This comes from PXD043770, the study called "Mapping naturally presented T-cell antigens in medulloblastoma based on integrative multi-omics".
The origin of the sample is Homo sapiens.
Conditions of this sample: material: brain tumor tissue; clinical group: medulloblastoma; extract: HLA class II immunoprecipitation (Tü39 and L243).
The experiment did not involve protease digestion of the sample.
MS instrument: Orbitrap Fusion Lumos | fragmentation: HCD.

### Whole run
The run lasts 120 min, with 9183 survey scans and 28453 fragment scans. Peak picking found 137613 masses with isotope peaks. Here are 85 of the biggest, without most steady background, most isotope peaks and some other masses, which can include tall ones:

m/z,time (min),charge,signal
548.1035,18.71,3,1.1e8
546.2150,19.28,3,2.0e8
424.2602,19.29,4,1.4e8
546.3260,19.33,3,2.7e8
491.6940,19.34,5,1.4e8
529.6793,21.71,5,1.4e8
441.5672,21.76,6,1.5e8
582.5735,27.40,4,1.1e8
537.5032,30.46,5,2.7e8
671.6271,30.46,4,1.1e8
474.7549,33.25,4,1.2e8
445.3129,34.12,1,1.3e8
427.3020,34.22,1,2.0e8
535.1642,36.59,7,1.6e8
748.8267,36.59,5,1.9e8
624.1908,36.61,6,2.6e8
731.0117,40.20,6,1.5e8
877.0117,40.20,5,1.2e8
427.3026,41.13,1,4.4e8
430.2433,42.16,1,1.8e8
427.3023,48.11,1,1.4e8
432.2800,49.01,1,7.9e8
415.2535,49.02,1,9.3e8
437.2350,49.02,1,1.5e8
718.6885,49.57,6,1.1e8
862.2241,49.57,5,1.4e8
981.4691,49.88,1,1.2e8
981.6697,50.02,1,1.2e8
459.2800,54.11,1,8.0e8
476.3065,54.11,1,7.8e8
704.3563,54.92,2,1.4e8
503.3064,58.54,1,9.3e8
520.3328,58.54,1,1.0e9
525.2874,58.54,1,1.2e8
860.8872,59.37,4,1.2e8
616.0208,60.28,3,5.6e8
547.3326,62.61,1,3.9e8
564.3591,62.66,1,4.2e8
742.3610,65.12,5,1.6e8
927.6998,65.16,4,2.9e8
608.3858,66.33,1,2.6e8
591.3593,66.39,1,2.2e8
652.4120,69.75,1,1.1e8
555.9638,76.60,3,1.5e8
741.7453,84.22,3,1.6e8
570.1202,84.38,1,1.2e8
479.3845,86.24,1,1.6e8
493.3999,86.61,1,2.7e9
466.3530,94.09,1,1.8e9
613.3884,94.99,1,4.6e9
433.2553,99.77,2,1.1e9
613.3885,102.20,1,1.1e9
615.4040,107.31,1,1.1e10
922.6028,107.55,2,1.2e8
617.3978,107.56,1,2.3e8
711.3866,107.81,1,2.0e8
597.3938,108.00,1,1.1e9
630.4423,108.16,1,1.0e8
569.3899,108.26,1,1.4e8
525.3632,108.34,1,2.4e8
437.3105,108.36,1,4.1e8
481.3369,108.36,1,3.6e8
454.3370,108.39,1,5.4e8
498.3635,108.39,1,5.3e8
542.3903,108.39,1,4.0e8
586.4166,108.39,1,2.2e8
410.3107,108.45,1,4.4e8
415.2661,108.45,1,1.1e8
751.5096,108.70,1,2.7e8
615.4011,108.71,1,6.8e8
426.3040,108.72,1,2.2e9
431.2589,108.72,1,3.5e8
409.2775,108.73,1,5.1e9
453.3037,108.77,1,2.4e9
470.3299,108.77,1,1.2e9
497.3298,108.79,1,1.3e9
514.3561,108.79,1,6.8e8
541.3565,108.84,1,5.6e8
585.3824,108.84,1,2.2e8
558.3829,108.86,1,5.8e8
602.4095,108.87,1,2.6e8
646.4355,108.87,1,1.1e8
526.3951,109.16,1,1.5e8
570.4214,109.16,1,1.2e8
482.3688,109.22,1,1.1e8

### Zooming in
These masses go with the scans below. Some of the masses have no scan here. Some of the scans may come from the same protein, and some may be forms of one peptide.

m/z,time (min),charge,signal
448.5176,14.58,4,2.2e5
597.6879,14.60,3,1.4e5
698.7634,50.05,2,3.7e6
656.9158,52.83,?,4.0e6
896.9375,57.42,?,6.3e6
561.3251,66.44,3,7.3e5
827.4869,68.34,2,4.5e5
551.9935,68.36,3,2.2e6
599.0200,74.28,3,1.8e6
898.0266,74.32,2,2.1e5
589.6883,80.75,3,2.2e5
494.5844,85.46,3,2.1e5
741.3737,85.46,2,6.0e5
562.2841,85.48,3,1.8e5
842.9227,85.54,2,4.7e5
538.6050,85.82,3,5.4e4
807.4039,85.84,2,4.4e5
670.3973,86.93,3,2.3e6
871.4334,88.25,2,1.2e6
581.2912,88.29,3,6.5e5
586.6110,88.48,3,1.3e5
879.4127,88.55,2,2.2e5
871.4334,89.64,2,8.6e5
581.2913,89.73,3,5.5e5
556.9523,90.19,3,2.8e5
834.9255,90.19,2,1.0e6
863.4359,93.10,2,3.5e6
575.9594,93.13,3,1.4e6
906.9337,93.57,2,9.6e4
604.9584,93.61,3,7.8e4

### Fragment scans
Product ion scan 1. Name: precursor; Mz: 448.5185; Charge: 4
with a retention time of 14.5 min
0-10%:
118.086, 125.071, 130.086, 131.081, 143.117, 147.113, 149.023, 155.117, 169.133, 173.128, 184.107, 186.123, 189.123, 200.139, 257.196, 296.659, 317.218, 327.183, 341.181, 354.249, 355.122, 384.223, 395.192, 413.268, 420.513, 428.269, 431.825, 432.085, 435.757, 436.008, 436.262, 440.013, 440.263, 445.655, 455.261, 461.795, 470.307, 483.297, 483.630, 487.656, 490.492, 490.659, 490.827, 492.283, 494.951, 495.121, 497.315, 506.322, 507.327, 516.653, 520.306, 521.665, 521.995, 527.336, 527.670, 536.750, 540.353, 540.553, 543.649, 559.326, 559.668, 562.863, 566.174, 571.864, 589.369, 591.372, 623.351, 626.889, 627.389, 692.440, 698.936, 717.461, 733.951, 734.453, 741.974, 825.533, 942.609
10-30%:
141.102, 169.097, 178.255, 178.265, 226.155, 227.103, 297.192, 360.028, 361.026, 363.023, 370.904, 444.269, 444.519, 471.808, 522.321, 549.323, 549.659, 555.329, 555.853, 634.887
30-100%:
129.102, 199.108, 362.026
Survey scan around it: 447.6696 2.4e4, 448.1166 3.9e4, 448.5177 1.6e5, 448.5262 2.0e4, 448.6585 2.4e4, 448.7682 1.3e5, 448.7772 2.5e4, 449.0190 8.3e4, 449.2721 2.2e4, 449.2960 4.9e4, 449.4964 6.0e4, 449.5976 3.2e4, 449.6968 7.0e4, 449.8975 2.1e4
Putative peptide: PEPAKSAPAPKKGSKKAV [almost certain]
Source protein: Histone H2B type 1-C/E/F/G/I (H2BC4, P62807) (or a close relative)
Peak assignments: a_2 199.11 | y_9++ 471.81 | y_16+++ 522.32 | b_2 227.10 | y_11++ 555.85 | y_11+++ 370.90 | int(PAK) 297.19 | y_13++ 634.89 | y_7 717.46 | y_10++ 507.33 | y_6 589.37 | y_9 942.61 | y_14++ 698.94 | int(PAKSA) 455.26 | y_12++ 591.37 | b_6-H2O++ 296.66 | y_15++ 734.45 | b_7++ 341.18 | b_4 395.19 | b_15+++ 492.28 | y_3 317.22 | y_2 189.12 | y_1 118.09 | int(PAKS) 384.22 | int(PKK) 354.25

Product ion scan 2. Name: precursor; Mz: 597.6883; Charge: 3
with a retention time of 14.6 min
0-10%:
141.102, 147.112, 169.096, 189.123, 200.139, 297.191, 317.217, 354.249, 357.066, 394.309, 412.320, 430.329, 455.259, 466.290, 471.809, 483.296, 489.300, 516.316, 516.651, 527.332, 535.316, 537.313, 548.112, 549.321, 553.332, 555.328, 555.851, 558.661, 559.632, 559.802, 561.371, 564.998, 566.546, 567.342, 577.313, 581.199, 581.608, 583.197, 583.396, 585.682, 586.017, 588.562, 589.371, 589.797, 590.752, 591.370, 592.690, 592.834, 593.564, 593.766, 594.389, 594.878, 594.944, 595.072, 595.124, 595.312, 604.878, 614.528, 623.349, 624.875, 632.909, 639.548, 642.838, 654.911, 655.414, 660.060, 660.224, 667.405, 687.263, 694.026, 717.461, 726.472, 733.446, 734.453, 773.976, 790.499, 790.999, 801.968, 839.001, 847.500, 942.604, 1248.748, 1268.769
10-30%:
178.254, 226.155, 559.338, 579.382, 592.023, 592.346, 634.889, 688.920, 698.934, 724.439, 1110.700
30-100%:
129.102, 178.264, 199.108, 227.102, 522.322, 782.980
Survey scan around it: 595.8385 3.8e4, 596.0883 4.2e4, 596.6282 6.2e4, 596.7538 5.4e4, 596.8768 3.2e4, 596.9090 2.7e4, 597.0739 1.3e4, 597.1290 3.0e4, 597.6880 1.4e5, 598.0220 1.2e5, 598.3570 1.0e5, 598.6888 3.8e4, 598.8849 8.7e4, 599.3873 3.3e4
The same neutral mass as scan 1, in a different charge state and at about the same time. The peaks in common include that scan's y_9, y_9++, y_11++, y_12++, y_13++, y_14++, y_15++ and y_16+++.
Putative peptide: PEPAKSAPAPKKGSKKAV [almost certain]
Source protein: Histone H2B type 1-C/E/F/G/I (H2BC4, P62807) (or a close relative)
Peak assignments: y_16++ 782.98 | y_16+++ 522.32 | b_2 227.10 | a_2 199.11 | y_13++ 634.89 | y_14++ 698.93 | y_11 1110.70 | y_9++ 471.81 | y_15++ 734.45 | int(PAK) 297.19 | y_11++ 555.85 | y_7 717.46 | y_17++ 847.50 | int(PAKSA) 455.26 | y_12++ 591.37 | y_16-H2O++ 773.98 | y_6 589.37 | y_9 942.60 | y_3 317.22 | y_2 189.12 | b_16++ 801.97 | y_13 1268.77 | int(PKK) 354.25

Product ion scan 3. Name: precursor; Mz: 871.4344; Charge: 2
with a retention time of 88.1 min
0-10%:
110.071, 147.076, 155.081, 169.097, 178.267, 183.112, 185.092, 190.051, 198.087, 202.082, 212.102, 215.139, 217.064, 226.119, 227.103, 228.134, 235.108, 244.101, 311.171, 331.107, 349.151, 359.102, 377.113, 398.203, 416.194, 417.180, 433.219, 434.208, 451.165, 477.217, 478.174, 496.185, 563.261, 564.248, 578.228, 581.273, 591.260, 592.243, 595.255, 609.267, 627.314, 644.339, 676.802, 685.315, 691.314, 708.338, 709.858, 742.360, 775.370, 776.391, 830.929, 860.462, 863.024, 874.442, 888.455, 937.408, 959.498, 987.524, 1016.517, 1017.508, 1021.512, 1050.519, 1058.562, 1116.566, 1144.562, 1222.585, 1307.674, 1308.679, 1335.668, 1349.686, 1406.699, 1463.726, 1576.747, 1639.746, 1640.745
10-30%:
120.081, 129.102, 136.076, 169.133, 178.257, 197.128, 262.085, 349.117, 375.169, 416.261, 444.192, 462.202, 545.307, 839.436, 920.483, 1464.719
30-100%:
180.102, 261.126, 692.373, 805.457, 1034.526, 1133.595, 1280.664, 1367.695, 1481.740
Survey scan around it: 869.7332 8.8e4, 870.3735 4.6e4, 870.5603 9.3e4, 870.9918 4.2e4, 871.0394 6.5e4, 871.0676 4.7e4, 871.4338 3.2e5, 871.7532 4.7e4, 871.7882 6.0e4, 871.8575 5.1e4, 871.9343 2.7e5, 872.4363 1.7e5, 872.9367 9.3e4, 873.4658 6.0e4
Putative peptide: IM[+15.9949]NSFVNDIFERIAG [almost certain]
Source protein: Histone H2B type 1-C/E/F/G/I (H2BC4, P62807) (or a close relative)
Peak assignments: y_9 1034.53 | y_10 1133.60 | y_13 1481.74 | b_2 261.13 | y_11 1280.66 | y_6 692.37 | y_7 805.46 | y_12 1367.70 | y_8 920.48 | y_4 416.26 | imm F 120.08 | int(M[+15.9949]N) 262.09 | b_4 462.20 | b_3 375.17 | b_2-CH4SO 197.13 | y_5 545.31 | b_4-H2O 444.19 | precursor-CH4SO++ 839.44 | int(M[+15.9949]NS) 349.12 | b_3-CH4SO 311.17 | b_5 609.27 | b_5-H2O 591.26 | y_9-NH3 1017.51 | int(NSF) 349.15 | int(M[+15.9949]NSF) 496.19 | a_5 581.27 | int(NS) 202.08 | y_13-H2O 1463.73 | y_12-H2O 1349.69 | b_6-NH3 691.31 | int(M[+15.9949]NS-H2O) 331.11 | int(FER) 433.22 | y_10-NH3 1116.57 | b_6-CH4SO 644.34 | b_4-CH4SO 398.20 | b_6 708.34 | y_2 147.08 | a_4 434.21 | int(SF) 235.11 | b_8 937.41 | b_5-NH3 592.24 | y_9-H2O 1016.52

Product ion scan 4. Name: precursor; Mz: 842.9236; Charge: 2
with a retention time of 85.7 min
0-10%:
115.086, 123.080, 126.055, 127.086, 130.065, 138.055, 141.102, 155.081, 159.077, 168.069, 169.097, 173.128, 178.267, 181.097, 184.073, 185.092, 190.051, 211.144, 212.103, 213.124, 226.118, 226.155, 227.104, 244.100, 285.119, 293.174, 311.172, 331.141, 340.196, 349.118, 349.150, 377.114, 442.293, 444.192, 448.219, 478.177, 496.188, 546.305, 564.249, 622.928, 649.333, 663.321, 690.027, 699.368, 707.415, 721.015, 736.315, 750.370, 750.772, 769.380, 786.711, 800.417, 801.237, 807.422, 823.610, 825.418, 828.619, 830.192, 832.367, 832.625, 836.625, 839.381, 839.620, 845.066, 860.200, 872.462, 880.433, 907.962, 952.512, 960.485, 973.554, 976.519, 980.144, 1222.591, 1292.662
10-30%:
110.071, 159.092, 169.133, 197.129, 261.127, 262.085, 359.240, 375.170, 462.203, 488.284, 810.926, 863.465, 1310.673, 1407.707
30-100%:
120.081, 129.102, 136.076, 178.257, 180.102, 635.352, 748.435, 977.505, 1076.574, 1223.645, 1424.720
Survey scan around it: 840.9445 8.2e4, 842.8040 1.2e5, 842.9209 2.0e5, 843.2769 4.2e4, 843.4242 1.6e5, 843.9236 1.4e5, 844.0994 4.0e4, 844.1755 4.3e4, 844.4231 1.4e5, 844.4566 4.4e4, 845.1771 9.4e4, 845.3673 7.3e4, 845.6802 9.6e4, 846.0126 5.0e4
Against scan 3, the neutral mass is about 57.02 Da lighter. The peaks in common include that scan's b_2, b_3 and b_4. Shifted by that mass: that scan's y_4 to 359.24 (y_3 here), y_5 to 488.28 (y_4 here), y_6 to 635.35 (y_5 here), y_7 to 748.44 (y_6 here), y_8 to 863.47 (y_7 here).
Putative peptide: IM[+15.9949]NSFVNDIFERIA [almost certain]
Source protein: Histone H2B type 1-C/E/F/G/I (H2BC4, P62807) (or a close relative)
Peak assignments: y_8 977.51 | y_9 1076.57 | y_12 1424.72 | y_6 748.44 | y_10 1223.65 | imm F 120.08 | y_5 635.35 | y_11 1310.67 | b_2 261.13 | y_7 863.47 | y_3 359.24 | int(M[+15.9949]N) 262.09 | y_4 488.28 | b_2-CH4SO 197.13 | b_3 375.17 | b_4 462.20 | precursor-CH4SO++ 810.93 | b_4-H2O 444.19 | int(M[+15.9949]NSF) 496.19 | int(M[+15.9949]NS) 349.12 | b_3-CH4SO 311.17 | int(IFER) 546.31 | y_11-H2O 1292.66 | int(NSF-H2O) 331.14 | int(NSFV) 448.22 | int(NSF) 349.15 | y_8-NH3 960.49

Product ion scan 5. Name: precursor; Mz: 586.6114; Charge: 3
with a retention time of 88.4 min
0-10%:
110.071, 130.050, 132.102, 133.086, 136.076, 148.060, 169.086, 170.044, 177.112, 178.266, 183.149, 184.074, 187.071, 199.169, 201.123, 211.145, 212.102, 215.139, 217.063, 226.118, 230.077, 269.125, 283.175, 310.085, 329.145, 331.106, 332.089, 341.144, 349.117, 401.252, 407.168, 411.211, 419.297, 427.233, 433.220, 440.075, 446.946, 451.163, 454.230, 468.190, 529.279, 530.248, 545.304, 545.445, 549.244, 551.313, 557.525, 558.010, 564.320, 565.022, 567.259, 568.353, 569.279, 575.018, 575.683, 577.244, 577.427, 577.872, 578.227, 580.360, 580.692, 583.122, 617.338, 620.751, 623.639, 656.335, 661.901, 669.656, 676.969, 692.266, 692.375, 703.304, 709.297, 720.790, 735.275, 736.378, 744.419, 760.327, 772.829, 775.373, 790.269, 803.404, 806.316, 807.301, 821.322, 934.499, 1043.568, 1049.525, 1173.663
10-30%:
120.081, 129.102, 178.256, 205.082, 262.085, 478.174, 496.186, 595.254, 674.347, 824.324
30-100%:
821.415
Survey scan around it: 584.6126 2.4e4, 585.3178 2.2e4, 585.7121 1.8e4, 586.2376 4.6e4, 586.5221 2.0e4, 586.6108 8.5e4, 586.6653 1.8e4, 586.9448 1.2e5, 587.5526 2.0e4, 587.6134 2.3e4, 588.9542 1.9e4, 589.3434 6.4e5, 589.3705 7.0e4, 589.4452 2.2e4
Putative peptide: M[+15.9949]NSFVNDIFERIAGE [almost certain]
Source protein: Histone H2B type 1-C/E/F/G/I (H2BC4, P62807) (or a close relative)
Peak assignments: y_7 821.42 | imm F 120.08 | y_6 674.35 | b_7 824.32 | y_2 205.08 | b_5 595.25 | b_2 262.09 | b_4 496.19 | b_4-H2O 478.17 | y_5 545.30 | b_3 349.12 | y_1 148.06 | int(ND) 230.08 | b_7-NH3 807.30 | y_8 934.50 | int(FER) 433.22 | y_1-H2O 130.05 | b_3-H2O 331.11 | y_2-H2O 187.07 | y_9 1049.53 | y_7++ 411.21 | y_6-H2O 656.34 | b_6 709.30 | b_5-NH3 578.23 | a_5 567.26 | int(VND) 329.15 | a_4 468.19 | b_7-CH4SO 760.33 | b_6-NH3 692.27 | y_7-H2O 803.40 | b_3-NH3 332.09 | b_7-H2O 806.32 | b_5-H2O 577.24

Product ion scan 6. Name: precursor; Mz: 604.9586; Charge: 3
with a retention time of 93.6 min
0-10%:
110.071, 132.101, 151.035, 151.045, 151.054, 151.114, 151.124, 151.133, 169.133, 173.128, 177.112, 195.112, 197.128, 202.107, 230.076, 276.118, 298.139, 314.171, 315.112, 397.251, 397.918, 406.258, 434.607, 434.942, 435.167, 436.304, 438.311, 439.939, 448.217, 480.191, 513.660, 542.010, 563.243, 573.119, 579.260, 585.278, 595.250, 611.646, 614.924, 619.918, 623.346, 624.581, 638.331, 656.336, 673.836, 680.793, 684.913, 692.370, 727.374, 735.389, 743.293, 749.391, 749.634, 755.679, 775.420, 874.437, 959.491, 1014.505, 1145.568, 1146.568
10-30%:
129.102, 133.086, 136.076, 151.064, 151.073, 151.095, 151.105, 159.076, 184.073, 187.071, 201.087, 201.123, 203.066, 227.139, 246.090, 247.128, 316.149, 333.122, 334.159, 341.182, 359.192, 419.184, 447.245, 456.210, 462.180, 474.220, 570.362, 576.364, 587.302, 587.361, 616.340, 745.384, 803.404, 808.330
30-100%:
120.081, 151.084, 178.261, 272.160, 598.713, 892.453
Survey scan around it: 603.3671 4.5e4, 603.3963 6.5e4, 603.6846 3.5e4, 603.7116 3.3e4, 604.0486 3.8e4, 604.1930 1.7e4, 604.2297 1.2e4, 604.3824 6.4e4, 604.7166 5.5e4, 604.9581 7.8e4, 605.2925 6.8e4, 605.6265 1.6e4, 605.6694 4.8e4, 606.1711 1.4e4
Putative peptide: MNSFVNDIFERIAGEA [almost certain]
Source protein: Histone H2B type 1-C/E/F/G/I (H2BC4, P62807) (or a close relative)
Peak assignments: y_8 892.45 | imm F 120.08 | y_7 745.38 | b_7 808.33 | y_2-H2O 201.09 | b_3 333.12 | b_4-H2O 462.18 | y_6 616.34 | b_2 246.09 | b_5 579.26 | y_8-H2O 874.44 | y_7-H2O 727.37 | y_3 276.12 | b_4 480.19 | b_3-H2O 315.11

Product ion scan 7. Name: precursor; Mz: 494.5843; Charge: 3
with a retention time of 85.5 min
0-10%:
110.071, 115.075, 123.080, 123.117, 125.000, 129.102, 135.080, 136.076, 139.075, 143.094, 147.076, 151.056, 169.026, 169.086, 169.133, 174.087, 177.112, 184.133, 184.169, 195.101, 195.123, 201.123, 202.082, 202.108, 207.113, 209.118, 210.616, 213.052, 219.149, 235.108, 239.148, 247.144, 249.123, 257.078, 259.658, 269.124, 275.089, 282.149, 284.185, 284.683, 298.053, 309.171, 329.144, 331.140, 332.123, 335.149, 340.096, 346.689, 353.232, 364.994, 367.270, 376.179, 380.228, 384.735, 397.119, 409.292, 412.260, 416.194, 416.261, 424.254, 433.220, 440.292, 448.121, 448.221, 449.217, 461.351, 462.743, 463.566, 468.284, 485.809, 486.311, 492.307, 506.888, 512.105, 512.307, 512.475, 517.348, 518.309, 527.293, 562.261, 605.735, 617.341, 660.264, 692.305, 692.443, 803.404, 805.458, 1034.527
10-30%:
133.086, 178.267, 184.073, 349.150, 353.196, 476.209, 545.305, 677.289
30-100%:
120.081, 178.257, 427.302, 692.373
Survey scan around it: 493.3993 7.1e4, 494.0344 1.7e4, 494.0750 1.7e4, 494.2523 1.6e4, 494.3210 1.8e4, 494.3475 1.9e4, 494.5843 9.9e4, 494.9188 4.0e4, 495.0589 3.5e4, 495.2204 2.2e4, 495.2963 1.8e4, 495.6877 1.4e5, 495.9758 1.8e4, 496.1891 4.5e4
Relative to scan 3, this peptide measures about 260.12 Da lighter. The peaks in common include scan 3's y_2, y_4, y_5, y_6, y_7 and y_9. Moved by the same mass: scan 3's b_4 to 202.08 (b_2 here), b_5 to 349.15 (b_3 here), b_6 to 448.22 (b_4 here), b_8 to 677.29 (b_6 here).
Putative peptide: NSFVNDIFERIAG [almost certain]
Source protein: Histone H2B type 1-C/E/F/G/I (H2BC4, P62807) (or a close relative)
Peak assignments: y_6 692.37 | imm F 120.08 | b_3 349.15 | y_5 545.31 | b_6 677.29 | b_2-H2O 184.07 | b_4 448.22 | b_2 202.08 | int(FER) 433.22 | y_4 416.26 | y_6++ 346.69 | b_6-NH3 660.26 | b_3-H2O 331.14 | int(FV-CO) 219.15 | a_2 174.09 | int(VND) 329.14 | y_7 805.46 | y_9 1034.53 | b_3-NH3 332.12 | b_5 562.26 | int(FV) 247.14 | int(SF) 235.11 | int(SF-CO) 207.11 | y_2 147.08 | y_5-H2O 527.29

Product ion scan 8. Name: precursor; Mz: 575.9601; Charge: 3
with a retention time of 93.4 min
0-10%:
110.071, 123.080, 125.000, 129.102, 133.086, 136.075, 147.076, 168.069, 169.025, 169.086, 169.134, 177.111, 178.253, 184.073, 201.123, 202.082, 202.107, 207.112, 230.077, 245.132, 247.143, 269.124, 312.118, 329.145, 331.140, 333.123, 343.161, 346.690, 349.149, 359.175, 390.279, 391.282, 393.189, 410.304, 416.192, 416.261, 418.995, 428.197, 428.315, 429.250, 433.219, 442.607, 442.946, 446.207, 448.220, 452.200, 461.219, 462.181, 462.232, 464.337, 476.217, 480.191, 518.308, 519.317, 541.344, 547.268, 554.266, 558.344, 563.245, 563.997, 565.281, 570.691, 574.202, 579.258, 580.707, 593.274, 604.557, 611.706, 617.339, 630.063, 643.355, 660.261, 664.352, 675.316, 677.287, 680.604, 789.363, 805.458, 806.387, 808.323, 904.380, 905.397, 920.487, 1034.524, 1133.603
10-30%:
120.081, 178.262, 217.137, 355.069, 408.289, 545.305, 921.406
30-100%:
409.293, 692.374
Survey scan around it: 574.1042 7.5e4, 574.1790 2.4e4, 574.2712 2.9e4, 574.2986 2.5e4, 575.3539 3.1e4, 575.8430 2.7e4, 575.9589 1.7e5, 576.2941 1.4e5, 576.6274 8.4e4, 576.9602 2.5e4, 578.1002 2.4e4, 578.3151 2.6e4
Against scan 3, this peptide measures about 16.00 Da lighter. Shared peaks include scan 3's y_2, y_4, y_5, y_6, y_7, y_8, y_9 and y_10. Moved by the same mass: that scan's b_2 to 245.13, b_3 to 359.18, b_4 to 446.21, b_5 to 593.27, b_8 to 921.41.
Putative peptide: IMNSFVNDIFERIAG [almost certain]
Source protein: Histone H2B type 1-C/E/F/G/I (H2BC4, P62807) (or a close relative)
Peak assignments: y_6 692.37 | imm F 120.08 | y_5 545.31 | a_2 217.14 | b_8 921.41 | y_7 805.46 | int(NS-H2O) 184.07 | y_8 920.49 | int(ND) 230.08 | y_9 1034.52 | y_4 416.26 | b_5 593.27 | b_2 245.13 | int(NSF) 349.15 | int(NS) 202.08 | b_8-NH3 904.38 | y_2 147.08 | int(FER) 433.22 | b_4 446.21 | int(NSFV) 448.22 | a_5 565.28 | int(VND) 329.15 | b_3 359.18 | y_6++ 346.69 | b_6-NH3 675.32 | b_4-H2O 428.20 | int(FVND) 476.22 | b_7 806.39 | int(NSF-H2O) 331.14 | int(NDI) 343.16 | int(MNSF) 480.19 | int(MNS) 333.12 | b_7-NH3 789.36 | int(FV) 247.14 | y_10 1133.60

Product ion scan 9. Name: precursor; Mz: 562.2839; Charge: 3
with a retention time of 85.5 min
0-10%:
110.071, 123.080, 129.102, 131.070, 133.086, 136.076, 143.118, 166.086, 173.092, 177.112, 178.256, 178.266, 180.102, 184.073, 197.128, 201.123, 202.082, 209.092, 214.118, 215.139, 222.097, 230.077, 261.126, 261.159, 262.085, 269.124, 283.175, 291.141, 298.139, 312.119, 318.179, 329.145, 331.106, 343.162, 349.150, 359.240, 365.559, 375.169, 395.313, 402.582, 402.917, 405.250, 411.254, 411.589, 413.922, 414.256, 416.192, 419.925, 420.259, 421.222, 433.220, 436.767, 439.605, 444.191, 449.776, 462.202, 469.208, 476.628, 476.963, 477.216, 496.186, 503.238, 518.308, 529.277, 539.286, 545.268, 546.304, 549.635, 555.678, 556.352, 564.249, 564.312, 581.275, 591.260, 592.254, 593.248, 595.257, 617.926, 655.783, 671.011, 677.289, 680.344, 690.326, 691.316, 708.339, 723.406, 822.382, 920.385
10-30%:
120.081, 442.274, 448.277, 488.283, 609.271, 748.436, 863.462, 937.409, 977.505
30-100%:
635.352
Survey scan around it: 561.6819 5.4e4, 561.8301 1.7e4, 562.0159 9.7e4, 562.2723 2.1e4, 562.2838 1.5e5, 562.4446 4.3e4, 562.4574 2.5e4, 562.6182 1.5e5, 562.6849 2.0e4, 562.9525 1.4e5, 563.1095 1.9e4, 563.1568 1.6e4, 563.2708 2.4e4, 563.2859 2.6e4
Same neutral mass as scan 4, at another charge and at about the same time. The peaks in common include scan 4's b_3, b_4, y_3, y_4, y_5, y_6, y_7 and y_8.
Putative peptide: IM[+15.9949]NSFVNDIFERIA [almost certain]
Source protein: Histone H2B type 1-C/E/F/G/I (H2BC4, P62807) (or a close relative)
Peak assignments: y_5 635.35 | y_4 488.28 | imm F 120.08 | y_6 748.44 | b_5 609.27 | b_8 937.41 | y_7 863.46 | y_8 977.51 | int(ND) 230.08 | b_4 462.20 | b_5-H2O 591.26 | b_6 708.34 | y_3 359.24 | b_2 261.13 | y_5++ 318.18 | int(FER) 433.22 | int(NS-H2O) 184.07 | a_5 581.28 | int(NSF) 349.15 | int(VND) 329.15 | int(IFER) 546.30 | b_3 375.17 | b_4-H2O 444.19 | b_6-NH3 691.32 | int(M[+15.9949]NSF) 496.19 | int(M[+15.9949]N) 262.09 | b_7 822.38 | int(NS) 202.08 | int(VN) 214.12 | b_8-NH3 920.39 | a_6 680.34 | int(NDI) 343.16 | int(IF) 261.16 | b_6-H2O 690.33 | b_5-CH4SO 545.27 | b_2-CH4SO 197.13

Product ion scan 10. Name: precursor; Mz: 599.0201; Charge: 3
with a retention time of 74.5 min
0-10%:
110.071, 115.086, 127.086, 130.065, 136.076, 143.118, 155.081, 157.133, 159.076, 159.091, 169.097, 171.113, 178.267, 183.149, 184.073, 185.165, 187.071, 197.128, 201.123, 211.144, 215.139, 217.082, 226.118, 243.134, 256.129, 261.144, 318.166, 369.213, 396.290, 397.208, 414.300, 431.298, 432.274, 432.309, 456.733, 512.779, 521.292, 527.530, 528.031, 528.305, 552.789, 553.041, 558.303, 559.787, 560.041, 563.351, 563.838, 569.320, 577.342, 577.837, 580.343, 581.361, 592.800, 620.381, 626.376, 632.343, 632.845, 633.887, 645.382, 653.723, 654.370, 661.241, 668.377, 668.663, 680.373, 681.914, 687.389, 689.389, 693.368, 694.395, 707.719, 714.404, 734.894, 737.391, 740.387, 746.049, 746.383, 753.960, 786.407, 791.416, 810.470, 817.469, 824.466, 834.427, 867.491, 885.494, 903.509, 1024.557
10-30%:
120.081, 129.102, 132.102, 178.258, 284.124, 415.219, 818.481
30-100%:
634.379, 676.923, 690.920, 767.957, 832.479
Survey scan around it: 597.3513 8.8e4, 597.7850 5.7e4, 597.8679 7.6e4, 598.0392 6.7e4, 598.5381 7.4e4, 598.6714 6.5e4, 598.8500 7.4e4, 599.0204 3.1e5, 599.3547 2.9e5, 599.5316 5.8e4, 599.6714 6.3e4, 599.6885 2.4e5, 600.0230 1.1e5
Putative peptide: SREIQTAVRLLLPGEL [almost certain]
Source protein: Histone H2B type 1-C/E/F/G/I (H2BC4, P62807) (or a close relative)
Peak assignments: b_12++ 690.92 | b_15++ 832.48 | b_14++ 767.96 | b_11++ 634.38 | y_4 415.22 | int(PGE) 284.12 | y_1 132.10 | y_2-H2O 243.13 | int(PG) 155.08 | y_4-H2O 397.21 | b_10++ 577.84 | b_9++ 521.29 | y_5 528.31 | int(GE) 187.07 | b_9-NH3++ 512.78 | y_2 261.14 | int(PG-CO) 127.09 | int(LP-CO) 183.15 | int(AV-CO) 143.12 | y_3 318.17 | b_7 786.41 | int(LP) 211.14 | b_10-NH3++ 569.32 | int(GE-CO) 159.08 | b_9-NH3 1024.56 | b_12-H2O++ 681.91 | int(AV) 171.11

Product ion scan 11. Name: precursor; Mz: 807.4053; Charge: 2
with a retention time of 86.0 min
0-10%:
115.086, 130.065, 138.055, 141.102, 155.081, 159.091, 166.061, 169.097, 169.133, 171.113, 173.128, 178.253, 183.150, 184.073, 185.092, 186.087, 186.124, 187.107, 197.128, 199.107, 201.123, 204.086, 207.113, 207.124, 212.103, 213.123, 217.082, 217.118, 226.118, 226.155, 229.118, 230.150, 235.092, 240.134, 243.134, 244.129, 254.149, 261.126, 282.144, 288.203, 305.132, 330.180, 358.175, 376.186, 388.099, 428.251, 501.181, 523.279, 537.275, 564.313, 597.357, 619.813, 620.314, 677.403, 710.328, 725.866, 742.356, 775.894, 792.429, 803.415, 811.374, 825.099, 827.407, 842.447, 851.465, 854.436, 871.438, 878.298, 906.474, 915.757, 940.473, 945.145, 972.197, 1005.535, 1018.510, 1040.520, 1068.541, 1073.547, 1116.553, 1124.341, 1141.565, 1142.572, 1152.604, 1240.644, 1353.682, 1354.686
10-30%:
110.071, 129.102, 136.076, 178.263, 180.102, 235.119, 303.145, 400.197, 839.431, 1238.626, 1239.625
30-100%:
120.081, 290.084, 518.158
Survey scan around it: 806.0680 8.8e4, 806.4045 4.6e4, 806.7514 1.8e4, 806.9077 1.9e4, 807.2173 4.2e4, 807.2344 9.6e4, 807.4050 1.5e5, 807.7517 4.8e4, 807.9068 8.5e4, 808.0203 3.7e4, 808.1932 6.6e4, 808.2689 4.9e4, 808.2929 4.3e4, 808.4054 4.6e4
Compared with scan 9, this peptide measures about 71.03 Da lighter. The peaks in common include that scan's b_2. Moved by the same mass: that scan's y_3 to 288.20 (y_2 here), y_5 to 564.31 (y_4 here), y_6 to 677.40 (y_5 here), y_7 to 792.43 (y_6 here), y_8 to 906.47 (y_7 here).
Putative peptide: IM[+15.9949]NSFVNDIFERI [almost certain]
Source protein: Histone H2B type 1-C/E/F/G/I (H2BC4, P62807) (or a close relative)
Peak assignments: imm F 120.08 | y_10 1239.63 | y_11 iso1 1354.69 | y_11 1353.68 | y_10++ 620.31 | y_7 906.47 | y_9 1152.60 | y_8 1005.54 | b_2 261.13 | b_2-CH4SO 197.13 | y_6 792.43 | y_5 677.40 | y_12-NH3++ 742.36 | y_4 564.31 | y_2 288.20

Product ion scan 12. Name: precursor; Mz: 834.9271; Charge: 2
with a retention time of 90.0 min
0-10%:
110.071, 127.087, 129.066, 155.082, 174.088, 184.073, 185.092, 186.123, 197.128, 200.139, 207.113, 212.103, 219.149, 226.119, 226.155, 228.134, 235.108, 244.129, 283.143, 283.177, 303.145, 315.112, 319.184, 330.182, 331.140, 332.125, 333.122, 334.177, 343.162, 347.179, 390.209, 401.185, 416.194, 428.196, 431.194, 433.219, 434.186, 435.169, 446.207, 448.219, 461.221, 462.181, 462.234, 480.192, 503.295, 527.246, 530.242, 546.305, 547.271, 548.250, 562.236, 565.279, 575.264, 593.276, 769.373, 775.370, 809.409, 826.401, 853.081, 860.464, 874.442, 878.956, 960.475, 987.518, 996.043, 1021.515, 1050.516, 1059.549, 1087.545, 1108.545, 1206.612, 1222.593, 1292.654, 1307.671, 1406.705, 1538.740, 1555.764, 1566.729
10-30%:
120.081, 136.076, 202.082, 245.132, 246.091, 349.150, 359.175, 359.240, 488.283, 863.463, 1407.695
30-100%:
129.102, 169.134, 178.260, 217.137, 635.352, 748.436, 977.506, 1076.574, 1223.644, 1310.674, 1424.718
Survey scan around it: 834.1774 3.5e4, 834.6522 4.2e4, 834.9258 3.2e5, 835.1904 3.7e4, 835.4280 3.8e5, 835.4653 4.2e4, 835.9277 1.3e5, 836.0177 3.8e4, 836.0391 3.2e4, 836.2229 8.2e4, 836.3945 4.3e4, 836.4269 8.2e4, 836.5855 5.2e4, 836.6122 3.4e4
Compared with scan 9, this peptide measures about 15.99 Da lighter. The peaks in common include scan 9's y_3, y_4, y_5, y_6, y_7 and y_8. Moved by the same mass: that scan's b_2 to 245.13, b_3 to 359.18, b_4 to 446.21, b_5 to 593.28.
Putative peptide: IMNSFVNDIFERIA [almost certain]
Source protein: Histone H2B type 1-C/E/F/G/I (H2BC4, P62807) (or a close relative)
Peak assignments: y_8 977.51 | y_9 1076.57 | a_2 217.14 | y_12 1424.72 | y_10 1223.64 | y_6 748.44 | y_11 1310.67 | y_5 635.35 | imm F 120.08 | b_2 245.13 | y_7 863.46 | y_3 359.24 | int(NSF) 349.15 | y_4 488.28 | int(MN) 246.09 | b_3 359.18 | int(NS) 202.08 | y_12-NH3 1407.70 | b_4 446.21 | y_13 1555.76 | int(NSF-H2O) 331.14 | int(MNS) 333.12 | int(NSFV) 448.22 | int(MNS-H2O) 315.11 | b_4-H2O 428.20 | a_5 565.28 | y_8-NH3 960.48 | y_9-NH3 1059.55 | int(NS-CO) 174.09 | int(FER) 433.22 | int(MNSF) 480.19 | y_12-H2O 1406.71 | int(SF-CO) 207.11 | b_5 593.28 | y_13-NH3 1538.74 | int(NS-H2O) 184.07 | int(SFV) 334.18 | b_5-H2O 575.26 | y_10-NH3 1206.61 | int(SF) 235.11 | int(IFER) 546.31 | y_11-H2O 1292.65 | y_13-H2O++ 769.37 | int(NDI) 343.16

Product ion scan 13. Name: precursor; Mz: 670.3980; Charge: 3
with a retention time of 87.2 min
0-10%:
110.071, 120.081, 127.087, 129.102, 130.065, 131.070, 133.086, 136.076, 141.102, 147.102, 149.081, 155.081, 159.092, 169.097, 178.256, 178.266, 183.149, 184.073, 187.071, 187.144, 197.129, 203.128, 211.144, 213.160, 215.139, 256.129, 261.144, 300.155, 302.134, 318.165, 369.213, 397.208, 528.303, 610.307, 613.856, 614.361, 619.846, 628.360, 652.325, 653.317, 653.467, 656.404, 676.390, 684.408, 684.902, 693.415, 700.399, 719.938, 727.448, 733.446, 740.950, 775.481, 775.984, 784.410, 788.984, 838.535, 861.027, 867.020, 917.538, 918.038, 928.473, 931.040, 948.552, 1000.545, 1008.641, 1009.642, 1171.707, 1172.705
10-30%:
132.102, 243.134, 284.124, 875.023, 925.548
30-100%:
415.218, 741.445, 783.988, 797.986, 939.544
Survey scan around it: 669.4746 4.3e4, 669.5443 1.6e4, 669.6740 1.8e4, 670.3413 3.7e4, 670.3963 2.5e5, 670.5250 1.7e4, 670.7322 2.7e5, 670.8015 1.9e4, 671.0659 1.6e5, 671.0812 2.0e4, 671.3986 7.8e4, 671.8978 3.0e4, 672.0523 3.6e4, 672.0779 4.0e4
Against scan 10, the neutral mass is about 214.13 Da heavier. Shared peaks include that scan's y_1, y_2, y_3, y_4 and y_5. Shifted by that mass, divided by the ion's charge: that scan's b_7 to 1000.55 (b_9 here), b_9++ to 628.36 (b_11++ here), b_10++ to 684.90 (b_12++ here), b_11++ to 741.45 (b_13++ here), b_12++ to 797.99 (b_14++ here).
Putative peptide: ITSREIQTAVRLLLPGEL [almost certain]
Source protein: Histone H2B type 1-C/E/F/G/I (H2BC4, P62807) (or a close relative)
Peak assignments: b_14++ 797.99 | b_17++ 939.54 | b_13++ 741.45 | y_4 415.22 | b_16++ 875.02 | int(PGE) 284.12 | y_1 132.10 | y_2-H2O 243.13 | int(PG) 155.08 | y_4-H2O 397.21 | b_12++ 684.90 | y_5 528.30 | b_11++ 628.36 | b_11-NH3++ 619.85 | y_3 318.17 | b_14-H2O++ 788.98 | int(GE) 187.07 | y_9 1009.64 | b_2-H2O 197.13 | int(PG-CO) 127.09 | b_12-NH3++ 676.39 | y_2 261.14 | b_2 215.14 | b_6 700.40 | y_3-H2O 300.16 | b_9 1000.55 | int(LP-CO) 183.15 | int(LP) 211.14 | a_2 187.14 | y_17++ 948.55

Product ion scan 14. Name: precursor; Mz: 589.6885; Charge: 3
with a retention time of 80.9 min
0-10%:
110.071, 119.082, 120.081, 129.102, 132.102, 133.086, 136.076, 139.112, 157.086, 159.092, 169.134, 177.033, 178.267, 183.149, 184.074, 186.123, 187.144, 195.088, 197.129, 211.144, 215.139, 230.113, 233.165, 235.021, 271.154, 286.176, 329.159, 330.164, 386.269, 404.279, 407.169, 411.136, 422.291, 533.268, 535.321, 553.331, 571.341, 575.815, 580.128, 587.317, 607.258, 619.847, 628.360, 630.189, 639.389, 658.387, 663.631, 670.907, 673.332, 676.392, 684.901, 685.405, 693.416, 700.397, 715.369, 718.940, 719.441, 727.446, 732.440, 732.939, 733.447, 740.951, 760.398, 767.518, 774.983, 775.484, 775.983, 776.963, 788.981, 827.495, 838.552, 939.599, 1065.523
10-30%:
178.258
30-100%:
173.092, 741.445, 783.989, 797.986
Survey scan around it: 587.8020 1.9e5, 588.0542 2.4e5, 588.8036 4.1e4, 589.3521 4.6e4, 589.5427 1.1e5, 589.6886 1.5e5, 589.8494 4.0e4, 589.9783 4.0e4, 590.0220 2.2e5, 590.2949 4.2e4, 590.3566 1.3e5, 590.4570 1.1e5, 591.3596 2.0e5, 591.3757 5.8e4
Relative to scan 13, the neutral mass is about 242.13 Da lighter. The peaks in common include that scan's b_2, b_6, b_11++, b_12++, b_13++ and b_14++. Shifted by that mass: that scan's y_4 to 173.09 (y_2 here), y_5 to 286.18 (y_3 here), y_9 to 767.52 (y_7 here).
Putative peptide: ITSREIQTAVRLLLPG [almost certain]
Source protein: Histone H2B type 1-C/E/F/G/I (H2BC4, P62807) (or a close relative)
Peak assignments: b_14++ 797.99 | y_2 173.09 | b_13++ 741.45 | b_12++ iso1 685.41 | b_12++ 684.90 | y_3 286.18 | b_14-H2O++ 788.98 | b_11++ 628.36 | y_14++ 776.96 | y_9 939.60 | y_7 767.52 | int(QT) 230.11 | y_13++ 733.45 | b_6 700.40 | b_11-NH3++ 619.85 | b_2 215.14 | b_13-H2O++ iso1 732.94 | a_2 187.14 | b_13-H2O++ 732.44 | b_5 587.32 | b_2-H2O 197.13 | int(LP) 211.14 | y_8 838.55 | b_12-NH3++ 676.39 | int(LP-CO) 183.15

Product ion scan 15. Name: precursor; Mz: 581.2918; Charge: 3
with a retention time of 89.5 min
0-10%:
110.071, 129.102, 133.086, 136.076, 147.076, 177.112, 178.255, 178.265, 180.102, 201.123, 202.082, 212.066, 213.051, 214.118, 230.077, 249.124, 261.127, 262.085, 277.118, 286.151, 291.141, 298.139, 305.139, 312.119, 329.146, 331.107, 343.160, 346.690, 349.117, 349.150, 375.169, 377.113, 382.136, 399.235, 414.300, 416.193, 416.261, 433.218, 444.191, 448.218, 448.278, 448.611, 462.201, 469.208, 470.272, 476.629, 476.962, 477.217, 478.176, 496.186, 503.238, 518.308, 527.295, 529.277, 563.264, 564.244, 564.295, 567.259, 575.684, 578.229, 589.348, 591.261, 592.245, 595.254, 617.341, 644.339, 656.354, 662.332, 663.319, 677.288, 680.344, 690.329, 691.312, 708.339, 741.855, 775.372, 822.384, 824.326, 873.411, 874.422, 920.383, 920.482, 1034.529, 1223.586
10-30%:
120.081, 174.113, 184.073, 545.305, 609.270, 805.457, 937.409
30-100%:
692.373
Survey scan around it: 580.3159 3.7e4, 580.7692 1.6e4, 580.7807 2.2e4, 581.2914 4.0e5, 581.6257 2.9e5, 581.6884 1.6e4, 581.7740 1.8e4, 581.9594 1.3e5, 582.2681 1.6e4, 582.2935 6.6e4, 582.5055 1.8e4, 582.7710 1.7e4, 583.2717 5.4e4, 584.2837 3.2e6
Same neutral mass as scan 3, in a different charge state. Shared peaks include scan 3's b_8, y_2, y_4, y_5, y_6, y_7, y_8 and y_9.
Putative peptide: IM[+15.9949]NSFVNDIFERIAG [almost certain]
Source protein: Histone H2B type 1-C/E/F/G/I (H2BC4, P62807) (or a close relative)
Peak assignments: y_6 692.37 | int(NS-H2O) 184.07 | y_5 545.31 | imm F 120.08 | b_5 609.27 | b_8 937.41 | y_7 805.46 | int(ND) 230.08 | b_6 708.34 | y_8 920.48 | b_5-H2O 591.26 | b_4 462.20 | b_2 261.13 | y_4 416.26 | y_9 1034.53 | int(FER) 433.22 | b_6-NH3 691.31 | b_3 375.17 | y_2 147.08 | y_6++ 346.69 | b_8-NH3 920.38 | int(VND) 329.15 | b_4-H2O 444.19 | b_5-NH3 592.25 | int(NSF) 349.15 | b_6-H2O 690.33 | int(M[+15.9949]N) 262.09 | int(NS) 202.08 | int(VN) 214.12 | int(NSFV) 448.22 | int(NDI) 343.16 | b_7 822.38 | int(M[+15.9949]NSF) 496.19 | int(M[+15.9949]NS) 349.12 | a_6 680.34 | int(FE) 277.12 | b_8-CH4SO iso1 874.42 | y_5-H2O 527.30 | y_4-NH3 399.24 | b_6-CH4SO 644.34 | b_8-CH4SO 873.41 | int(ER) 286.15 | int(ERIA) 470.27 | int(FE-CO) 249.12 | int(M[+15.9949]NS-H2O) 331.11 | b_12++ 741.86

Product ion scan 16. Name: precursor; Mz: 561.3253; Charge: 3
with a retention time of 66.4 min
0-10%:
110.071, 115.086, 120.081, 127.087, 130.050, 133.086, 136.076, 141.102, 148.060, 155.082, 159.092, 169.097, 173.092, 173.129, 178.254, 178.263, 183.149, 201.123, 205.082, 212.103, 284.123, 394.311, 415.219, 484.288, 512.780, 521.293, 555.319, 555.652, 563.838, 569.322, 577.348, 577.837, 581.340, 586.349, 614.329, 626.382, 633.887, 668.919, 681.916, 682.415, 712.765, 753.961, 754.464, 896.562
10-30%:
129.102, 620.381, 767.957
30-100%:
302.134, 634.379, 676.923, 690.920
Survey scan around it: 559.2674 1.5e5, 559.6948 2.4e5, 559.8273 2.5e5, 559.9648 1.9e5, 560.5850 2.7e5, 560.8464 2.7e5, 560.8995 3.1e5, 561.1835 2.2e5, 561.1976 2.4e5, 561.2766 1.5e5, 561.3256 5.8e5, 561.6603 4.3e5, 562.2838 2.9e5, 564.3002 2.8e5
Relative to scan 10, this peptide measures about 113.08 Da lighter. The peaks in common include that scan's b_9++, b_10++, b_11++, b_12++ and b_14++. Shifted by that mass: that scan's y_2 to 148.06 (y_1 here), y_3 to 205.08 (y_2 here), y_4 to 302.13 (y_3 here), y_5 to 415.22 (y_4 here).
Putative peptide: SREIQTAVRLLLPGE [almost certain]
Source protein: Histone H2B type 1-C/E/F/G/I (H2BC4, P62807) (or a close relative)
Peak assignments: b_12++ 690.92 | y_3 302.13 | b_11++ 634.38 | b_14++ 767.96 | int(PG) 155.08 | y_1 148.06 | b_10++ 577.84 | y_2 205.08 | y_4 415.22 | b_9++ 521.29 | y_3-H2O 284.12 | y_1-H2O 130.05 | int(PG-CO) 127.09 | precursor-NH3+++ 555.65 | int(TA) 173.09 | y_8 896.56 | b_12-H2O++ 681.92 | b_9-NH3++ 512.78 | precursor-H2O+++ 555.32 | b_10-NH3++ 569.32 | b_5 614.33

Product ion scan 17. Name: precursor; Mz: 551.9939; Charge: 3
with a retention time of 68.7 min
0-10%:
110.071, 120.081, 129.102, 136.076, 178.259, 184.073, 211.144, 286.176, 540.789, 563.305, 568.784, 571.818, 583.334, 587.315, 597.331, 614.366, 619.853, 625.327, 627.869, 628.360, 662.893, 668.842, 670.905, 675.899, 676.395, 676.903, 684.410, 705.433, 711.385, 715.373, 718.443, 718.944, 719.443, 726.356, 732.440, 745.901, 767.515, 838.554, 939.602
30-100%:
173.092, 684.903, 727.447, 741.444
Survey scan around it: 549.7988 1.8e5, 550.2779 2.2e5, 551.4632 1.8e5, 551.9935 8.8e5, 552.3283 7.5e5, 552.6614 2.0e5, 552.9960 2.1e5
Compared with scan 14, the neutral mass is about 113.08 Da lighter. The peaks in common include scan 14's y_2, y_3, y_7, y_8 and y_9. Shifted by that mass, divided by the ion's charge: scan 14's b_6 to 587.32 (b_5 here), b_11++ to 571.82 (b_10++ here), b_12++ to 628.36 (b_11++ here), b_13++ to 684.90 (b_12++ here), b_14++ to 741.44 (b_13++ here).
Putative peptide: TSREIQTAVRLLLPG [almost certain]
Source protein: Histone H2B type 1-C/E/F/G/I (H2BC4, P62807) (or a close relative)
Peak assignments: b_13++ 741.44 | y_2 173.09 | b_12++ 684.90 | b_11++ 628.36 | b_13-H2O++ 732.44 | b_10++ 571.82 | y_7 767.52 | y_3 286.18 | b_10-NH3++ 563.31 | y_9 939.60 | b_12-NH3++ iso1 676.90 | b_12-NH3++ 676.40 | b_5 587.32 | b_12-H2O++ 675.90 | b_6 715.37 | y_8 838.55 | b_11-NH3++ 619.85 | int(LP) 211.14

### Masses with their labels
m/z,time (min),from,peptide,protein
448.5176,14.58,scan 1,PEPAKSAPAPKKGSKKAV,H2BC4 (or a close relative)
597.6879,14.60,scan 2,PEPAKSAPAPKKGSKKAV,H2BC4 (or a close relative)
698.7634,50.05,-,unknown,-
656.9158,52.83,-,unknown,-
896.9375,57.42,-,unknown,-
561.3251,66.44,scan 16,SREIQTAVRLLLPGE,H2BC4 (or a close relative)
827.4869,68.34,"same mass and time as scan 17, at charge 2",TSREIQTAVRLLLPG,H2BC4 (or a close relative)
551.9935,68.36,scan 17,TSREIQTAVRLLLPG,H2BC4 (or a close relative)
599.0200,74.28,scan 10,SREIQTAVRLLLPGEL,H2BC4 (or a close relative)
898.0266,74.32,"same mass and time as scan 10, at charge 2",SREIQTAVRLLLPGEL,H2BC4 (or a close relative)
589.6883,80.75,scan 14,ITSREIQTAVRLLLPG,H2BC4 (or a close relative)
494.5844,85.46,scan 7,NSFVNDIFERIAG,H2BC4 (or a close relative)
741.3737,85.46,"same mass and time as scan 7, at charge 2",NSFVNDIFERIAG,H2BC4 (or a close relative)
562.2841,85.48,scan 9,IM[+15.9949]NSFVNDIFERIA,H2BC4 (or a close relative)
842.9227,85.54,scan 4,IM[+15.9949]NSFVNDIFERIA,H2BC4 (or a close relative)
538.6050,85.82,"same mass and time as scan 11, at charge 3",IM[+15.9949]NSFVNDIFERI,H2BC4 (or a close relative)
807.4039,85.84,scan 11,IM[+15.9949]NSFVNDIFERI,H2BC4 (or a close relative)
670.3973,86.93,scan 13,ITSREIQTAVRLLLPGEL,H2BC4 (or a close relative)
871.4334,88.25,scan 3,IM[+15.9949]NSFVNDIFERIAG,H2BC4 (or a close relative)
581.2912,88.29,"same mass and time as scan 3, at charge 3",IM[+15.9949]NSFVNDIFERIAG,H2BC4 (or a close relative)
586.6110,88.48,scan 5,M[+15.9949]NSFVNDIFERIAGE,H2BC4 (or a close relative)
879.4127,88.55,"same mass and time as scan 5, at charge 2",M[+15.9949]NSFVNDIFERIAGE,H2BC4 (or a close relative)
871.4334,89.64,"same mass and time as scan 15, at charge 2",IM[+15.9949]NSFVNDIFERIAG,H2BC4 (or a close relative)
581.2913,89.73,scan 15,IM[+15.9949]NSFVNDIFERIAG,H2BC4 (or a close relative)
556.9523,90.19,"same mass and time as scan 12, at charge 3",IMNSFVNDIFERIA,H2BC4 (or a close relative)
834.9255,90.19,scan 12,IMNSFVNDIFERIA,H2BC4 (or a close relative)
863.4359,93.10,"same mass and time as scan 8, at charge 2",IMNSFVNDIFERIAG,H2BC4 (or a close relative)
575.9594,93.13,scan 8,IMNSFVNDIFERIAG,H2BC4 (or a close relative)
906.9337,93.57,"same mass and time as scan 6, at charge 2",MNSFVNDIFERIAGEA,H2BC4 (or a close relative)
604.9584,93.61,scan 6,MNSFVNDIFERIAGEA,H2BC4 (or a close relative)

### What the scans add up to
- Scans 1, 2, 3, 4, 5, 6, 7, 8, 9, 10, 11, 12, 13, 14, 15, 16 and 17: 12 peptides of Histone H2B type 1-C/E/F/G/I (H2BC4, P62807). These scans cover residues 2-19, 62-78 and 90-107 of its 126 residues. Each could also come from a close relative.